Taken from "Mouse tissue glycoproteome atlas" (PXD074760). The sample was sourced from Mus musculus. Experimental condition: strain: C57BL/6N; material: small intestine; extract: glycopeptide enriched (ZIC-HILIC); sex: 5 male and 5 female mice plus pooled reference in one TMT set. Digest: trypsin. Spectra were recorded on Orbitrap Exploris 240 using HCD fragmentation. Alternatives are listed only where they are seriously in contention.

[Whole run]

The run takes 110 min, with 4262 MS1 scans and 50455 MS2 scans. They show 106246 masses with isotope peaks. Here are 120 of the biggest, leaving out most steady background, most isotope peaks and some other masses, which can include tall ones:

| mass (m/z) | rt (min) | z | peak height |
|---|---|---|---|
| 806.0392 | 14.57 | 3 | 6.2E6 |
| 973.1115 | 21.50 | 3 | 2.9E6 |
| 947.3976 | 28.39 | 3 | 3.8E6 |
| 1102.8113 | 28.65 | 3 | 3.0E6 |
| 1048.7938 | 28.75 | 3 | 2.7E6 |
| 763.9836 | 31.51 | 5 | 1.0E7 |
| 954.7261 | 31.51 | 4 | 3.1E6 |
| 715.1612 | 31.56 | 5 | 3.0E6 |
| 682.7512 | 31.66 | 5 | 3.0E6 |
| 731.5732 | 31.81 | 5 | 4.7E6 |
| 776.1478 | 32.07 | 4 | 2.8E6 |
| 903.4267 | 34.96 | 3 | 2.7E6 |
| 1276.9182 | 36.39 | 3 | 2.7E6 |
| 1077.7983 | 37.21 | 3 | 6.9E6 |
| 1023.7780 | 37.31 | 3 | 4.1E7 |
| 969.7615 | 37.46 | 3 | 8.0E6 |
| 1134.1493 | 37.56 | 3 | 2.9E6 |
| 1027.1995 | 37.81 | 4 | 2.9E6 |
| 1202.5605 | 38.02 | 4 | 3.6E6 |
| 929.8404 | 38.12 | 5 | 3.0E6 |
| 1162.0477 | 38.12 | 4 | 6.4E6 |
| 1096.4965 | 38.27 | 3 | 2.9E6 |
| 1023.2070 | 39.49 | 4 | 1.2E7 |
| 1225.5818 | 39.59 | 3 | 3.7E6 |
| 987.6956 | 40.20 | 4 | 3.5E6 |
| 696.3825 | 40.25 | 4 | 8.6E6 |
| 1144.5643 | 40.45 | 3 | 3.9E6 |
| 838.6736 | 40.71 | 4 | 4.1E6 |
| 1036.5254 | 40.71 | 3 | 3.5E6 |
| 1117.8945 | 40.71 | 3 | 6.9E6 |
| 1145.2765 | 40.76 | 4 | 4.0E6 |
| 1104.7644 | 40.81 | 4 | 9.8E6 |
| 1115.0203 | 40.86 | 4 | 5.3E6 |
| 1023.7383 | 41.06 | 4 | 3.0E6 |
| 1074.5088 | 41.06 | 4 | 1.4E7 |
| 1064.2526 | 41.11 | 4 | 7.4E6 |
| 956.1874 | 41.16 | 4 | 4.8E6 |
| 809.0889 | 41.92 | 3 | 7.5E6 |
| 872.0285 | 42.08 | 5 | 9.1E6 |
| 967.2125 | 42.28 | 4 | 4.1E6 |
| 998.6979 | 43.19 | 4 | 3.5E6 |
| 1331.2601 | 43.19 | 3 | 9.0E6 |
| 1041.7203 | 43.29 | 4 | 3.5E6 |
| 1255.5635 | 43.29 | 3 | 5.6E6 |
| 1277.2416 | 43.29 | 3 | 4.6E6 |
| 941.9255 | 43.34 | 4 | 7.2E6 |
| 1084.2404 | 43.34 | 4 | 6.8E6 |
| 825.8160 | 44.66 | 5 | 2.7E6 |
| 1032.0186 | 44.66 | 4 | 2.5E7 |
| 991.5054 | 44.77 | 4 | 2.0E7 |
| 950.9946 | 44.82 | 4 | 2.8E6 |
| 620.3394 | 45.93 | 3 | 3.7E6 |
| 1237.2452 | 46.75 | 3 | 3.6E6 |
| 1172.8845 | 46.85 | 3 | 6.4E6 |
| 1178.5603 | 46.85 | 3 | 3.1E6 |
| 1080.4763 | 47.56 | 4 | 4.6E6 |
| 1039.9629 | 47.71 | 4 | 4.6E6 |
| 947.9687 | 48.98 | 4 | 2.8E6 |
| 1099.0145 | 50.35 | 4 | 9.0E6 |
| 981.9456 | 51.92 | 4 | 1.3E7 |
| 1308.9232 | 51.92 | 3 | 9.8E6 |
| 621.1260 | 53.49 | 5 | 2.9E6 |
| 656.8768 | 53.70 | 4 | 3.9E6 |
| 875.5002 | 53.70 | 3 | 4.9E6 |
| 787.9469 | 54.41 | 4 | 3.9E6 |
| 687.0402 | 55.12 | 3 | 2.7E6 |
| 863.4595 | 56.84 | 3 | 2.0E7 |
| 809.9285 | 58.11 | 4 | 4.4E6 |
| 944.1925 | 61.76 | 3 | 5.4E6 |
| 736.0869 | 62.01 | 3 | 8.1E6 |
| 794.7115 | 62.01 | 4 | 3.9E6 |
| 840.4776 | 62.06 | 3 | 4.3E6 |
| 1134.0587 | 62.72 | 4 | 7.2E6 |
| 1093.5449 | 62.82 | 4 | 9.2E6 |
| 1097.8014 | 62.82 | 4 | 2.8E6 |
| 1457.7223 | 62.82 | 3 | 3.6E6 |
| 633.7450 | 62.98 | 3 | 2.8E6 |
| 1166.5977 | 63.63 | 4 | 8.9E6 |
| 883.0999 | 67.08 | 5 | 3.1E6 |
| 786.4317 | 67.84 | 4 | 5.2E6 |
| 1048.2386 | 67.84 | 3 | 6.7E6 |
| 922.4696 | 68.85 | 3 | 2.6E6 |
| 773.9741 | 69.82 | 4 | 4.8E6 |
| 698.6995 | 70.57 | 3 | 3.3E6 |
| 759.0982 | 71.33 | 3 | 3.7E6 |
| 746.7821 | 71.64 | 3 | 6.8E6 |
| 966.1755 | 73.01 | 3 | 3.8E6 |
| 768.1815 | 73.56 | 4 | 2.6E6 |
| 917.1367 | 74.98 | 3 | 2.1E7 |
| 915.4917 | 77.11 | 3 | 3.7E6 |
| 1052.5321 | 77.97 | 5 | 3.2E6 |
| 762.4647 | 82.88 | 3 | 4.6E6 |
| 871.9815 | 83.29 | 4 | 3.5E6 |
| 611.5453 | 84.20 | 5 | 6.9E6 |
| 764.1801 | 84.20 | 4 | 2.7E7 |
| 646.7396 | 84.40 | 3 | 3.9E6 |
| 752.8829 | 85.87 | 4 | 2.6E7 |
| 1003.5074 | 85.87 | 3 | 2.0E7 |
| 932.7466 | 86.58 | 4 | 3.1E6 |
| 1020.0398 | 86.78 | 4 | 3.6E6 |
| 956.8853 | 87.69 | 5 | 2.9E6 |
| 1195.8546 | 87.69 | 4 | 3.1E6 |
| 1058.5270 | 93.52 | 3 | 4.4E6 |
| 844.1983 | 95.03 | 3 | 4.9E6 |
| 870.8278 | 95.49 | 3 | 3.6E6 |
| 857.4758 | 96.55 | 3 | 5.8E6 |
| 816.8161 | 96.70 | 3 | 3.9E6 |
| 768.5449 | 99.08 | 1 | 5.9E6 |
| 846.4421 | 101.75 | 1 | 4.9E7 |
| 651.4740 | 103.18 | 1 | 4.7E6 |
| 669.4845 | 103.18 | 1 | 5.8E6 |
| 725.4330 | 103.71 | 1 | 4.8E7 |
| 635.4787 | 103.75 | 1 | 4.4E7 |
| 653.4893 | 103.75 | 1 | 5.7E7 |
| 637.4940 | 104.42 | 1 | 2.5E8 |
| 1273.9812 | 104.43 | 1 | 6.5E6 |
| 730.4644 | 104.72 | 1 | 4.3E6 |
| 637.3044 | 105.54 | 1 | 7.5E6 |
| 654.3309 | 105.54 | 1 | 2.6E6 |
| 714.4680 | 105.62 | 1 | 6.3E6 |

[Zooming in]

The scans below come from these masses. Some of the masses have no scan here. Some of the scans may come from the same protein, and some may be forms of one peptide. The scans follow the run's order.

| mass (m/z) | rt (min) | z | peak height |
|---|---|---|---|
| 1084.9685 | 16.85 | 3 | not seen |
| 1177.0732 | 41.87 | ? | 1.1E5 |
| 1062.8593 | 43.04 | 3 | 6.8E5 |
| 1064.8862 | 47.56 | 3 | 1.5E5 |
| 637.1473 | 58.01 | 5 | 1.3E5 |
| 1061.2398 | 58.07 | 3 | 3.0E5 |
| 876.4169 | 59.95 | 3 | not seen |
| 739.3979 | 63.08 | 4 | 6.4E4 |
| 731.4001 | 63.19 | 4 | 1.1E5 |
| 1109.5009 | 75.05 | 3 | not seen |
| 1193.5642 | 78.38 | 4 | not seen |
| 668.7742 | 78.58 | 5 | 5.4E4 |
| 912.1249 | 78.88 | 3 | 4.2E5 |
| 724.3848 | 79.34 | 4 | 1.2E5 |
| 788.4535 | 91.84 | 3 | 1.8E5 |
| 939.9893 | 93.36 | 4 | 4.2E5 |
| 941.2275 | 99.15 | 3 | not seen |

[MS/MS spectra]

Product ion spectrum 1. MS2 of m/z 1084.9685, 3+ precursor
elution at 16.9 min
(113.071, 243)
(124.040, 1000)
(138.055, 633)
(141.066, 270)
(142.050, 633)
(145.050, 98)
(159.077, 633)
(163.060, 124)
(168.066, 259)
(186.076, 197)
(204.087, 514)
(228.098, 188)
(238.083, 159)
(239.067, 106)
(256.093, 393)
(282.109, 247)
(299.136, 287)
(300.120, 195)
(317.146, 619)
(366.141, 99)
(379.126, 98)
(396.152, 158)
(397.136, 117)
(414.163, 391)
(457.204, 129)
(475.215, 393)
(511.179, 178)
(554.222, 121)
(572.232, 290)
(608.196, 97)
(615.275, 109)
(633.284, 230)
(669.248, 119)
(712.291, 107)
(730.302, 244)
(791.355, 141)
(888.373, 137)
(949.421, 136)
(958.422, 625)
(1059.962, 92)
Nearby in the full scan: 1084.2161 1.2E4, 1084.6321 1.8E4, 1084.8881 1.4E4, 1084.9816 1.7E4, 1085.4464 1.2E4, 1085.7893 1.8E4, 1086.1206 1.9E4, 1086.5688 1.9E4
Ion assignments: none
Peptide call: [+229.1629]-DEDEDFLPLDATPPK[+229.1629]AK[+229.1629]IPPK[+229.1629] (prob. 60%); alternatively [+229.1629]-PQGM[+15.9949]FAPPQVSSPVQEK[+229.1629]RDILPK[+229.1629] (prob. 10%)
The evidence is split between these peptides.

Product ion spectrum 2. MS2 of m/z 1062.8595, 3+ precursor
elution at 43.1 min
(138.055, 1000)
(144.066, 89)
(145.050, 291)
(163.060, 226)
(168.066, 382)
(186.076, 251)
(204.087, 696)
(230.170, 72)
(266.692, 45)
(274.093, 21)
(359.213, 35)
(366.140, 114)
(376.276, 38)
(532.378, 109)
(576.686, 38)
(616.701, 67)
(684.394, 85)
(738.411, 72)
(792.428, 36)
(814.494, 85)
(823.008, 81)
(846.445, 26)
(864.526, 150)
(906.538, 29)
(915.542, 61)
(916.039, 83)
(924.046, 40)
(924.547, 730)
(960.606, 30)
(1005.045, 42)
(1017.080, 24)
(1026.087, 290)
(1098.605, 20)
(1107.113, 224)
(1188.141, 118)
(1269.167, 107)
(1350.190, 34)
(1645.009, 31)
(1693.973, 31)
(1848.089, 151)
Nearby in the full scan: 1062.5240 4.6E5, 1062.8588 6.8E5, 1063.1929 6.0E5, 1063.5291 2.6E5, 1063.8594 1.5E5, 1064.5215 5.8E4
Ion assignments: {"376.276": "y1 +K[+229.1629]", "532.378": "y2 +R", "266.692": "y2^2+", "960.606": "y6", "359.213": "b1 +[+229.1629]-E", "138.055": "ox HexNAc fragment", "144.066": "ox HexNAc fragment", "168.066": "ox HexNAc-2H2O", "186.076": "ox HexNAc-H2O", "204.087": "ox HexNAc", "366.140": "ox HexHexNAc", "616.701": "Y1^3+", "684.394": "Y2^3+", "738.411": "Y3^3+", "792.428": "Y4^3+", "823.008": "Y0^2+", "846.445": "Y5^3+", "924.547": "Y1^2+", "1026.087": "Y2^2+", "1107.113": "Y3^2+", "1188.141": "Y4^2+", "1269.167": "Y5^2+", "1645.009": "Y0", "1848.089": "Y1", "230.170": "whole tag"}
Peptide call: [+229.1629]-EVNITVIDRK[+229.1629], glycosylated (about 1541 Da of glycan, composition uncertain), taking the precursor as the M+1 isotope peak (prob. 90%)

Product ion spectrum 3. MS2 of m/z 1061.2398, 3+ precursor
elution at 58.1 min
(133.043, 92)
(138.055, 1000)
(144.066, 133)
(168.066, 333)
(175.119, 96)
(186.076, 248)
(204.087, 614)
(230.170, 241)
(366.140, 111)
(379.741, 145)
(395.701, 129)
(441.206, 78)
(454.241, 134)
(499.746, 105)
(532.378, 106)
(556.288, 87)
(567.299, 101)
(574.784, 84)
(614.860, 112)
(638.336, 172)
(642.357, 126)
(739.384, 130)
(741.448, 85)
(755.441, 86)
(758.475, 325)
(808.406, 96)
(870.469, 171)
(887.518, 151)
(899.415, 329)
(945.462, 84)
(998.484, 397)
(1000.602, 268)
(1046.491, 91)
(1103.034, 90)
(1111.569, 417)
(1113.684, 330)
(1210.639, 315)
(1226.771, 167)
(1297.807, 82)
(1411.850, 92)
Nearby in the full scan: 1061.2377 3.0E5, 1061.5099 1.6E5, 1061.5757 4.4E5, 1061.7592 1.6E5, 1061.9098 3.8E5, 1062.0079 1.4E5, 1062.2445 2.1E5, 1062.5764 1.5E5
Ion assignments: {"175.119": "y1 +R", "532.378": "y2 +K[+229.1629]", "758.475": "y4 +PE", "379.741": "y4^2+", "887.518": "y5 +E", "1000.602": "y6 +I", "1113.684": "y7 +I", "1226.771": "y8 +I", "1297.807": "y9 +A", "1411.850": "y10 +N", "567.299": "b3 +[+229.1629]-SSY", "638.336": "b4 +A", "739.384": "b5 +T", "899.415": "b6 +C[+57.0215]", "998.484": "b7 +V", "1111.569": "b8 +L", "1210.639": "b9 +V", "741.448": "y4-NH3", "133.043": "imm C(cam)", "230.170": "whole tag"}
Peptide call: [+229.1629]-SSYATC[+57.0215]VLVSEENTNAIIIEPEK[+229.1629]R (prob. 99%)

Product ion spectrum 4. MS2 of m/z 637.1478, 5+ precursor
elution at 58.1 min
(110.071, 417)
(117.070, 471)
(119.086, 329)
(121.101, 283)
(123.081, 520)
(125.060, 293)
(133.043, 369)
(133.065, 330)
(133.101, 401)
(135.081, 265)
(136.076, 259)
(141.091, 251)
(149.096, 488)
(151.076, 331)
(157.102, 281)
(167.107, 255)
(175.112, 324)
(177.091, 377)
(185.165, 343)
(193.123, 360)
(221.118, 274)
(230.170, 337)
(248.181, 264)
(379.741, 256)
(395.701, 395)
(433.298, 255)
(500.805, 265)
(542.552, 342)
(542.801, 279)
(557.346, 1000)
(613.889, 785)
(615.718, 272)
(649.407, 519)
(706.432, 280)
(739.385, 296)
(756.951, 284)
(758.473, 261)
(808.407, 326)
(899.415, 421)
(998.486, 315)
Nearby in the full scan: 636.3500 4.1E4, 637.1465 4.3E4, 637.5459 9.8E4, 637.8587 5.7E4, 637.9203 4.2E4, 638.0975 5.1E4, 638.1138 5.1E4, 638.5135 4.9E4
Same neutral mass as scan 3, at another charge and at about the same time. Shared peaks include scan 3's b5, b6, b7, y4 and y4^2+.
Ion assignments: {"758.473": "y4", "379.741": "y4^2+", "500.805": "y6^2+ +IE", "557.346": "y7^2+ +I", "613.889": "y8^2+ +I", "649.407": "y9^2+ +A", "706.432": "y10^2+ +N", "756.951": "y11^2+ +T", "739.385": "b5", "899.415": "b6 +C[+57.0215]", "998.486": "b7 +V", "133.043": "imm C(cam)", "136.076": "imm Y", "230.170": "whole tag"}
Peptide call: [+229.1629]-SSYATC[+57.0215]VLVSEENTNAIIIEPEK[+229.1629]R (prob. 90%)

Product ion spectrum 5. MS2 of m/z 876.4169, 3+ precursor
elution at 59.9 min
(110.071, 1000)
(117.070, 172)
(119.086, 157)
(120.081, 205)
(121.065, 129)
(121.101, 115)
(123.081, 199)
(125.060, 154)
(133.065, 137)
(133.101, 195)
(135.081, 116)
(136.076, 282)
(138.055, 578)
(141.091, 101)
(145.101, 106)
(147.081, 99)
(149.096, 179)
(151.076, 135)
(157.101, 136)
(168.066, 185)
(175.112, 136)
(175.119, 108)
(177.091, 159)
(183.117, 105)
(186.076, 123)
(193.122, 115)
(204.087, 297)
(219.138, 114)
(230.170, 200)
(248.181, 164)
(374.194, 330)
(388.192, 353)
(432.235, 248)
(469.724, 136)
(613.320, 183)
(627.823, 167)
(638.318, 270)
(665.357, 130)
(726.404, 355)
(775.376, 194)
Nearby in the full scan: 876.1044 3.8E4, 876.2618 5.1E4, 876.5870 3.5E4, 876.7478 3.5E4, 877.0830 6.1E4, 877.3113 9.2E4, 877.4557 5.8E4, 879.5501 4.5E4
Ion assignments: {"175.119": "y1 +R", "638.318": "b3 +[+229.1629]-TC[+57.0215]F", "775.376": "b4 +H", "388.192": "b4^2+", "469.724": "b5^2+ +Y", "110.071": "imm H", "120.081": "imm F", "136.076": "imm Y", "230.170": "whole tag"}
Peptide call: [+229.1629]-TC[+57.0215]FHYLGEFGEDQIYEAYR (prob. 60%)

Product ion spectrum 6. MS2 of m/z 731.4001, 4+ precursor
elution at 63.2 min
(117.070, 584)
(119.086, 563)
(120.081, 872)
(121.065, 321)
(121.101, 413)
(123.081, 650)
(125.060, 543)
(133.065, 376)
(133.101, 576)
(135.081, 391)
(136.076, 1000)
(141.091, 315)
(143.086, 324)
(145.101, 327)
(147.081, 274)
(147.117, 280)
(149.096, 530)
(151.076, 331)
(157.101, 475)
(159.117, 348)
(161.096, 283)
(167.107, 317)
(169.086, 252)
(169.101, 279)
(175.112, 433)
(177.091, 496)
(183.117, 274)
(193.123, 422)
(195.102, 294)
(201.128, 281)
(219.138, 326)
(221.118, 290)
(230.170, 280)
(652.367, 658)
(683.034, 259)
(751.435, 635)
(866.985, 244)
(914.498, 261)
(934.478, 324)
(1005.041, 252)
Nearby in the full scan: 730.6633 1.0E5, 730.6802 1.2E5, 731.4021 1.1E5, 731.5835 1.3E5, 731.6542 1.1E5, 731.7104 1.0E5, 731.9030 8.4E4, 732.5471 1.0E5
Ion assignments: {"866.985": "y11^2+", "1005.041": "y13^2+ +FE", "652.367": "b4", "751.435": "b5 +V", "914.498": "b6 +Y", "120.081": "imm F", "136.076": "imm Y", "230.170": "whole tag"}
Peptide call: [+229.1629]-GFAFVYFENVDDAK[+229.1629]EAK[+229.1629]ER (prob. 60%)

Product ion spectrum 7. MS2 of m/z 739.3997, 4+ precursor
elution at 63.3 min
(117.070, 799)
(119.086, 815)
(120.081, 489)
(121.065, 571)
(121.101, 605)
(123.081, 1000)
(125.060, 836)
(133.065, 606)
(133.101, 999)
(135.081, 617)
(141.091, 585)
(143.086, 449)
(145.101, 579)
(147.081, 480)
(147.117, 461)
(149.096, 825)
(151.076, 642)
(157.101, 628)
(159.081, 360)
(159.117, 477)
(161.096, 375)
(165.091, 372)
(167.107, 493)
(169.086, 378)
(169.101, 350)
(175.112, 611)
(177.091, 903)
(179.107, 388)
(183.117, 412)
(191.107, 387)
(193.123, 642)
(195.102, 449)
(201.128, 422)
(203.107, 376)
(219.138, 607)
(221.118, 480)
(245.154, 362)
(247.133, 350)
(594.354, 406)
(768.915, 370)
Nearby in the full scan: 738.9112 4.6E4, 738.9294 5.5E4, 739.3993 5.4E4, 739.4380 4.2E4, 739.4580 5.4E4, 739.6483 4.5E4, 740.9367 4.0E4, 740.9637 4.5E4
Ion assignments: {"768.915": "y11^2+", "594.354": "b3 +[+229.1629]-HNI", "120.081": "imm F"}
Peptide call: [+229.1629]-HNIQFSSFDIFSDEEVRQGLK[+229.1629] (prob. 60%)

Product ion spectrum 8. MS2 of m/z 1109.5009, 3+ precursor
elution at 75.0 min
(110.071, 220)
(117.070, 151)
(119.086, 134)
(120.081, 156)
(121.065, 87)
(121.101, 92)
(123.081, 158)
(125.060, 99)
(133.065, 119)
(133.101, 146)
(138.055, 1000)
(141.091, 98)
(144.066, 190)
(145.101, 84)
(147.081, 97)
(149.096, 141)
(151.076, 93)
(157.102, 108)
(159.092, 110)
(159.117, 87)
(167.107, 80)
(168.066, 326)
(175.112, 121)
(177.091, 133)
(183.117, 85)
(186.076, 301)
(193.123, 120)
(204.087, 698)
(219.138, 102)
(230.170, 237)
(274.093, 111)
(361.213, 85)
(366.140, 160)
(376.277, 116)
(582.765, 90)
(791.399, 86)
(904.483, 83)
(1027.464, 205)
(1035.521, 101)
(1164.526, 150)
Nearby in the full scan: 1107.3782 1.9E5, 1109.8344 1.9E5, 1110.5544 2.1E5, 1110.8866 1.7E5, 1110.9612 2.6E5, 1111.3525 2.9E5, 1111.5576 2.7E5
Ion assignments: {"1027.464": "y10", "1164.526": "y11 +H", "582.765": "y11^2+", "361.213": "b1 +[+229.1629]-M", "791.399": "b5", "904.483": "b6 +L", "1035.521": "b7 +M", "110.071": "imm H", "120.081": "imm F", "159.092": "imm W", "230.170": "whole tag"}
Peptide call: [+229.1629]-MPFGELMFESSSSC[+57.0215]GWVHGVC[+57.0215]FSASGSR at M+1 (prob. 60%)

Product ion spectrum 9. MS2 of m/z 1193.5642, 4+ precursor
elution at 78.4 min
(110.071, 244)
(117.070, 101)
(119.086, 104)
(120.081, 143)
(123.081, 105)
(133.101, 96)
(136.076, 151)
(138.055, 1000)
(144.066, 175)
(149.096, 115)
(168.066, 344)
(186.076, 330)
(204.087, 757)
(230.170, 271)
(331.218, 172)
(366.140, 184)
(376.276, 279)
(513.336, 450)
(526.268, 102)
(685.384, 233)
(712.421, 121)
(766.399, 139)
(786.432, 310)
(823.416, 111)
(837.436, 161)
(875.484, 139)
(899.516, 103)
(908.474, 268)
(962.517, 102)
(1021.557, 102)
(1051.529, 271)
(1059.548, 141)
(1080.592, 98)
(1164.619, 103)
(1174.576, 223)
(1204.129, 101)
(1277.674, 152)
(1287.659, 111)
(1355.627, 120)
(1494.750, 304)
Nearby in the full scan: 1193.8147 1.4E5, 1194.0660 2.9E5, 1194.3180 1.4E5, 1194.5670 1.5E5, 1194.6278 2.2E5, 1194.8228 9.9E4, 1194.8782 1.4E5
Ion assignments: {"376.276": "y1 +K[+229.1629]", "513.336": "y2 +H", "685.384": "y4 +GD", "786.432": "y5 +T", "899.516": "y6 +L", "1059.548": "y7 +C[+57.0215]", "1174.576": "y8 +D", "1287.659": "y9 +I", "331.218": "b1 +[+229.1629]-T", "712.421": "b5", "875.484": "b6 +Y", "962.517": "b7 +S", "1355.627": "b22^2+", "110.071": "imm H", "120.081": "imm F", "136.076": "imm Y", "230.170": "whole tag"}
Peptide call: [+229.1629]-TPNLGYSFETNSGNPFHYFSYGVAC[+57.0215]SEVEIDC[+57.0215]LTGDHK[+229.1629] (prob. 90%)

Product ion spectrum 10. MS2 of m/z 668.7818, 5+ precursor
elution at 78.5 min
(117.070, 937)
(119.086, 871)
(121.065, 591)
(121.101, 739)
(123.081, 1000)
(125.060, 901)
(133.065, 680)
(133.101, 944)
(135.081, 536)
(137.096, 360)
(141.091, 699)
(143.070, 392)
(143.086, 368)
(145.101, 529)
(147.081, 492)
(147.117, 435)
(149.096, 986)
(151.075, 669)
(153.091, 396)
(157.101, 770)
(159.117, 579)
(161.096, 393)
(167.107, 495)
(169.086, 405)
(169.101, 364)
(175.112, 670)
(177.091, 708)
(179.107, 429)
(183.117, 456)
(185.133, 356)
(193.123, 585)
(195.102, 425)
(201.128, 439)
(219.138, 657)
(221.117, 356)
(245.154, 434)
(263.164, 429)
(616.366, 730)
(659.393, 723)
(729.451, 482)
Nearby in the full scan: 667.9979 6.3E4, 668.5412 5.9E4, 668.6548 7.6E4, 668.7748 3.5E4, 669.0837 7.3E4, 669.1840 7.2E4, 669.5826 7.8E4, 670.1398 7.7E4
Ion assignments: {"659.393": "y4", "616.366": "b3 +[+229.1629]-VTW", "729.451": "b4 +I"}
Peptide call: [+229.1629]-VTWIQVSTMEELLDLK[+229.1629]AQHPDAK[+229.1629] (prob. 60%)

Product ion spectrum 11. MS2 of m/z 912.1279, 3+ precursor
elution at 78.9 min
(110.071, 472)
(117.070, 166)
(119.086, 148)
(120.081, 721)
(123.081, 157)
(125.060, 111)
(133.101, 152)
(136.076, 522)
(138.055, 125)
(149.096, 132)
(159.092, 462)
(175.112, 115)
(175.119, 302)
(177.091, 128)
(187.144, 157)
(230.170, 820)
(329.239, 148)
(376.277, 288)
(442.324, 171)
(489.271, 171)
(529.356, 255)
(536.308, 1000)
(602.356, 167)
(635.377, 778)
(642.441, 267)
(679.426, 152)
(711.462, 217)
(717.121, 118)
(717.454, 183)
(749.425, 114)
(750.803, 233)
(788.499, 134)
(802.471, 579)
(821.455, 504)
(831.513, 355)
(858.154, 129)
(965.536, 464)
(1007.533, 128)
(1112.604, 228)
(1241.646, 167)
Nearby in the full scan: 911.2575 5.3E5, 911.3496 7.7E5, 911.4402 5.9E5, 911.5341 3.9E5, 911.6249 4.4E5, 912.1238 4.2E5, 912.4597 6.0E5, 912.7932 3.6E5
Ion assignments: {"376.277": "y1 +K[+229.1629]", "536.308": "y2 +C[+57.0215]", "635.377": "y3 +V", "821.455": "y4 +W", "1007.533": "y5 +W", "329.239": "b1 +[+229.1629]-V", "442.324": "b2 +I", "529.356": "b3 +S", "642.441": "b4 +I", "802.471": "b5 +C[+57.0215]", "965.536": "b6 +Y", "1112.604": "b7 +F", "1241.646": "b8 +E", "120.081": "imm F", "136.076": "imm Y", "159.092": "imm W", "230.170": "whole tag"}
Peptide call: [+229.1629]-VISIC[+57.0215]YFEQENDWWVC[+57.0215]K[+229.1629] (prob. 99%)

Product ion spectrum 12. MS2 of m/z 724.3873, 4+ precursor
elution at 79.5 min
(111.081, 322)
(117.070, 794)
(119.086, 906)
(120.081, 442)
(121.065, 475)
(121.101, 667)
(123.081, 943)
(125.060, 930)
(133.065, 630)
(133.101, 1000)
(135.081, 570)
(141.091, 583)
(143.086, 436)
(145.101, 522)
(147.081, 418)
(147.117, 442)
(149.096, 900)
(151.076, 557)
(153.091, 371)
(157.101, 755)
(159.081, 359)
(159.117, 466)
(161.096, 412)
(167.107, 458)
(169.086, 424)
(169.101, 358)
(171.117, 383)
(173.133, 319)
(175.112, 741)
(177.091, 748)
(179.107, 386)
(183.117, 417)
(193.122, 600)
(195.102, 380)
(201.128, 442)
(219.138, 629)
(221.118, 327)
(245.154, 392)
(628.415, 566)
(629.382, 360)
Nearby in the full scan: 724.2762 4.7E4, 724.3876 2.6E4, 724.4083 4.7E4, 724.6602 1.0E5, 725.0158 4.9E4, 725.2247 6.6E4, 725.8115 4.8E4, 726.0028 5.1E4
Ion assignments: {"628.415": "y6", "629.382": "b4", "120.081": "imm F"}
Peptide call: [+229.1629]-VTAQSTNSEETIEGEFNTVLLAVGR (prob. 60%)

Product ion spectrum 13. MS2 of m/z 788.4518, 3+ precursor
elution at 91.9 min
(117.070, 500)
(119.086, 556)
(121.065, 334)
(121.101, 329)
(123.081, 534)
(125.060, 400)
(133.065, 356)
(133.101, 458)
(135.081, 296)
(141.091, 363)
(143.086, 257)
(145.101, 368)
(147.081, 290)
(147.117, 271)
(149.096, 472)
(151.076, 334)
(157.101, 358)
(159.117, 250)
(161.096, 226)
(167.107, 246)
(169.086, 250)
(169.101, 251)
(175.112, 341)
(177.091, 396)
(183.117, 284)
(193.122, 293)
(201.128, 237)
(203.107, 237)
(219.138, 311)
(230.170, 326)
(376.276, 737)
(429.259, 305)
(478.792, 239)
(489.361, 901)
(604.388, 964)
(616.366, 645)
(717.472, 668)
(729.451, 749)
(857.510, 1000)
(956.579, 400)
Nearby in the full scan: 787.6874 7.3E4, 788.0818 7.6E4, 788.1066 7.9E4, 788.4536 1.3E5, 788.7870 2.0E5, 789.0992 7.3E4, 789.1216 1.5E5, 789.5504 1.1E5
Ion assignments: {"376.276": "y1 +K[+229.1629]", "489.361": "y2 +L", "604.388": "y3 +D", "717.472": "y4 +L", "616.366": "b3 +[+229.1629]-VTW", "729.451": "b4 +I", "857.510": "b5 +Q", "956.579": "b6 +V", "230.170": "whole tag"}
Peptide call: [+229.1629]-VTWIQVSTMEELLDLK[+229.1629] (prob. 99%)

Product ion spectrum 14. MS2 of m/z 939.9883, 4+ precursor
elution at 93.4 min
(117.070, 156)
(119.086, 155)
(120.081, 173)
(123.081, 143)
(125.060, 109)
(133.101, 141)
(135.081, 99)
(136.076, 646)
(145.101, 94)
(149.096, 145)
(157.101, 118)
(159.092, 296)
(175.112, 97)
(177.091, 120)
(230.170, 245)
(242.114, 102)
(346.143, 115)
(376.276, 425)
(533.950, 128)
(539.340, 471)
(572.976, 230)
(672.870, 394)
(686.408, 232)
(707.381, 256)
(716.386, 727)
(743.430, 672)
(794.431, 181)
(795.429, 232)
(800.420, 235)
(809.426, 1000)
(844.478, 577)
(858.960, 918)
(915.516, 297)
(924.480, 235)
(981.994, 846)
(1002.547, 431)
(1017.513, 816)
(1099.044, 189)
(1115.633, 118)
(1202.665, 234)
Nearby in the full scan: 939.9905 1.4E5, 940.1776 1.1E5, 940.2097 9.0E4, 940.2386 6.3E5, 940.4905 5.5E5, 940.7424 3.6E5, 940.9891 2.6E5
Ion assignments: {"376.276": "y1 +K[+229.1629]", "539.340": "y2 +Y", "686.408": "y3 +F", "743.430": "y4 +G", "844.478": "y5 +T", "915.516": "y6 +A", "1002.547": "y7 +S", "1115.633": "y8 +L", "1202.665": "y9 +S", "672.870": "b8^2+", "716.386": "b9^2+ +S", "809.426": "b10^2+ +W", "858.960": "b11^2+ +V", "924.480": "b12^2+ +M", "981.994": "b13^2+ +D", "1017.513": "b14^2+ +A", "1099.044": "b15^2+ +Y", "707.381": "b9-H2O^2+", "800.420": "b10-H2O^2+", "242.114": "internal PSG", "346.143": "internal VMD", "120.081": "imm F", "136.076": "imm Y", "159.092": "imm W", "230.170": "whole tag"}
Peptide call: [+229.1629]-K[+229.1629]NPSGSWESWVMDAYTSAVSLSATGFYK[+229.1629] (prob. 99%)

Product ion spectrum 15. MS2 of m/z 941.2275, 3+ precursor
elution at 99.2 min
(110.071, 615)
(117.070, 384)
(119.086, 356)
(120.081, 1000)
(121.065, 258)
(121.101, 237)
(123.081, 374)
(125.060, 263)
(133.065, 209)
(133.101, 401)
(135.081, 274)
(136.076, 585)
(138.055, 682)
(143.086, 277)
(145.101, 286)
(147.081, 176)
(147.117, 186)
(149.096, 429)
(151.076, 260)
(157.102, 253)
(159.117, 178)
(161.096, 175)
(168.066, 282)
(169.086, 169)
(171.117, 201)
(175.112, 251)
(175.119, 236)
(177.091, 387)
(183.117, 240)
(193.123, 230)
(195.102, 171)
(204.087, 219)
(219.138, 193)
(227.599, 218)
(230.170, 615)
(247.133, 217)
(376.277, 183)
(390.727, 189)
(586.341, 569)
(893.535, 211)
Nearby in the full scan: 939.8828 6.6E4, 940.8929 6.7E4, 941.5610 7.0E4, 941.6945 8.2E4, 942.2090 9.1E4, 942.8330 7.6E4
Ion assignments: {"175.119": "y1 +R", "586.341": "b4", "893.535": "b7 +PPL", "120.081": "imm F", "230.170": "whole tag"}
Peptide call: [+229.1629]-AVGEPPLFLASSIFFAIK[+229.1629]DAIR at M+1 (prob. 60%)

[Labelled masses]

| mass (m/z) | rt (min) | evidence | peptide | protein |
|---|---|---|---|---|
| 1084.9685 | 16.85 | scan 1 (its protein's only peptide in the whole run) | [+229.1629]-DEDEDFLPLDATPPK[+229.1629]AK[+229.1629]IPPK[+229.1629] (uncertain) | Top2a, if the peptide is right (rests on one peptide) |
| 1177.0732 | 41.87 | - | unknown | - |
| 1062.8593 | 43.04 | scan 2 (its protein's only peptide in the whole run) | [+229.1629]-EVNITVIDRK[+229.1629] carrying about 1541 Da of N-glycan of unsettled composition, taking the precursor as the M+1 isotope peak | Gzma (rests on one peptide) |
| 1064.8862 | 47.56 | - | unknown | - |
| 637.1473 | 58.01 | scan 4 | [+229.1629]-SSYATC[+57.0215]VLVSEENTNAIIIEPEK[+229.1629]R | Fbp1 |
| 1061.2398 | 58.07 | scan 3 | [+229.1629]-SSYATC[+57.0215]VLVSEENTNAIIIEPEK[+229.1629]R | Fbp1 |
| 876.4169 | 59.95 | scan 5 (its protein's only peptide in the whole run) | [+229.1629]-TC[+57.0215]FHYLGEFGEDQIYEAYR (uncertain) | Mzb1, if the peptide is right (rests on one peptide) |
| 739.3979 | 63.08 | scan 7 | [+229.1629]-HNIQFSSFDIFSDEEVRQGLK[+229.1629] (uncertain) | Glrx3, if the peptide is right |
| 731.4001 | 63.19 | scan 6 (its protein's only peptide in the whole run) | [+229.1629]-GFAFVYFENVDDAK[+229.1629]EAK[+229.1629]ER (uncertain) | Tra2b, if the peptide is right (rests on one peptide) |
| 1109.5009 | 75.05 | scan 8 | [+229.1629]-MPFGELMFESSSSC[+57.0215]GWVHGVC[+57.0215]FSASGSR at M+1 (uncertain) | Arpc1b, if the peptide is right |
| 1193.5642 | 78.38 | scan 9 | [+229.1629]-TPNLGYSFETNSGNPFHYFSYGVAC[+57.0215]SEVEIDC[+57.0215]LTGDHK[+229.1629] | Xdh |
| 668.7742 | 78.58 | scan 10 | [+229.1629]-VTWIQVSTMEELLDLK[+229.1629]AQHPDAK[+229.1629] (uncertain) | Xdh, if the peptide is right |
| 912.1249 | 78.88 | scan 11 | [+229.1629]-VISIC[+57.0215]YFEQENDWWVC[+57.0215]K[+229.1629] | Arpc1b |
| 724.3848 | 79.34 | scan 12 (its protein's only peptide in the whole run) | [+229.1629]-VTAQSTNSEETIEGEFNTVLLAVGR (uncertain) | Txnrd1, if the peptide is right (rests on one peptide) |
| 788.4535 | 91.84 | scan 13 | [+229.1629]-VTWIQVSTMEELLDLK[+229.1629] | Xdh |
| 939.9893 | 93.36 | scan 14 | [+229.1629]-K[+229.1629]NPSGSWESWVMDAYTSAVSLSATGFYK[+229.1629] | Xdh |
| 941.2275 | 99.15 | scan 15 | [+229.1629]-AVGEPPLFLASSIFFAIK[+229.1629]DAIR at M+1 (uncertain) | Xdh, if the peptide is right |

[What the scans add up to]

- Scans 9, 13 and 14: 3 peptides of Xanthine dehydrogenase/oxidase (Xdh, Q00519). These scans cover residues 236-251 and 1110-1175 of its 1335 residues. Scans 10 and 15 may belong here too.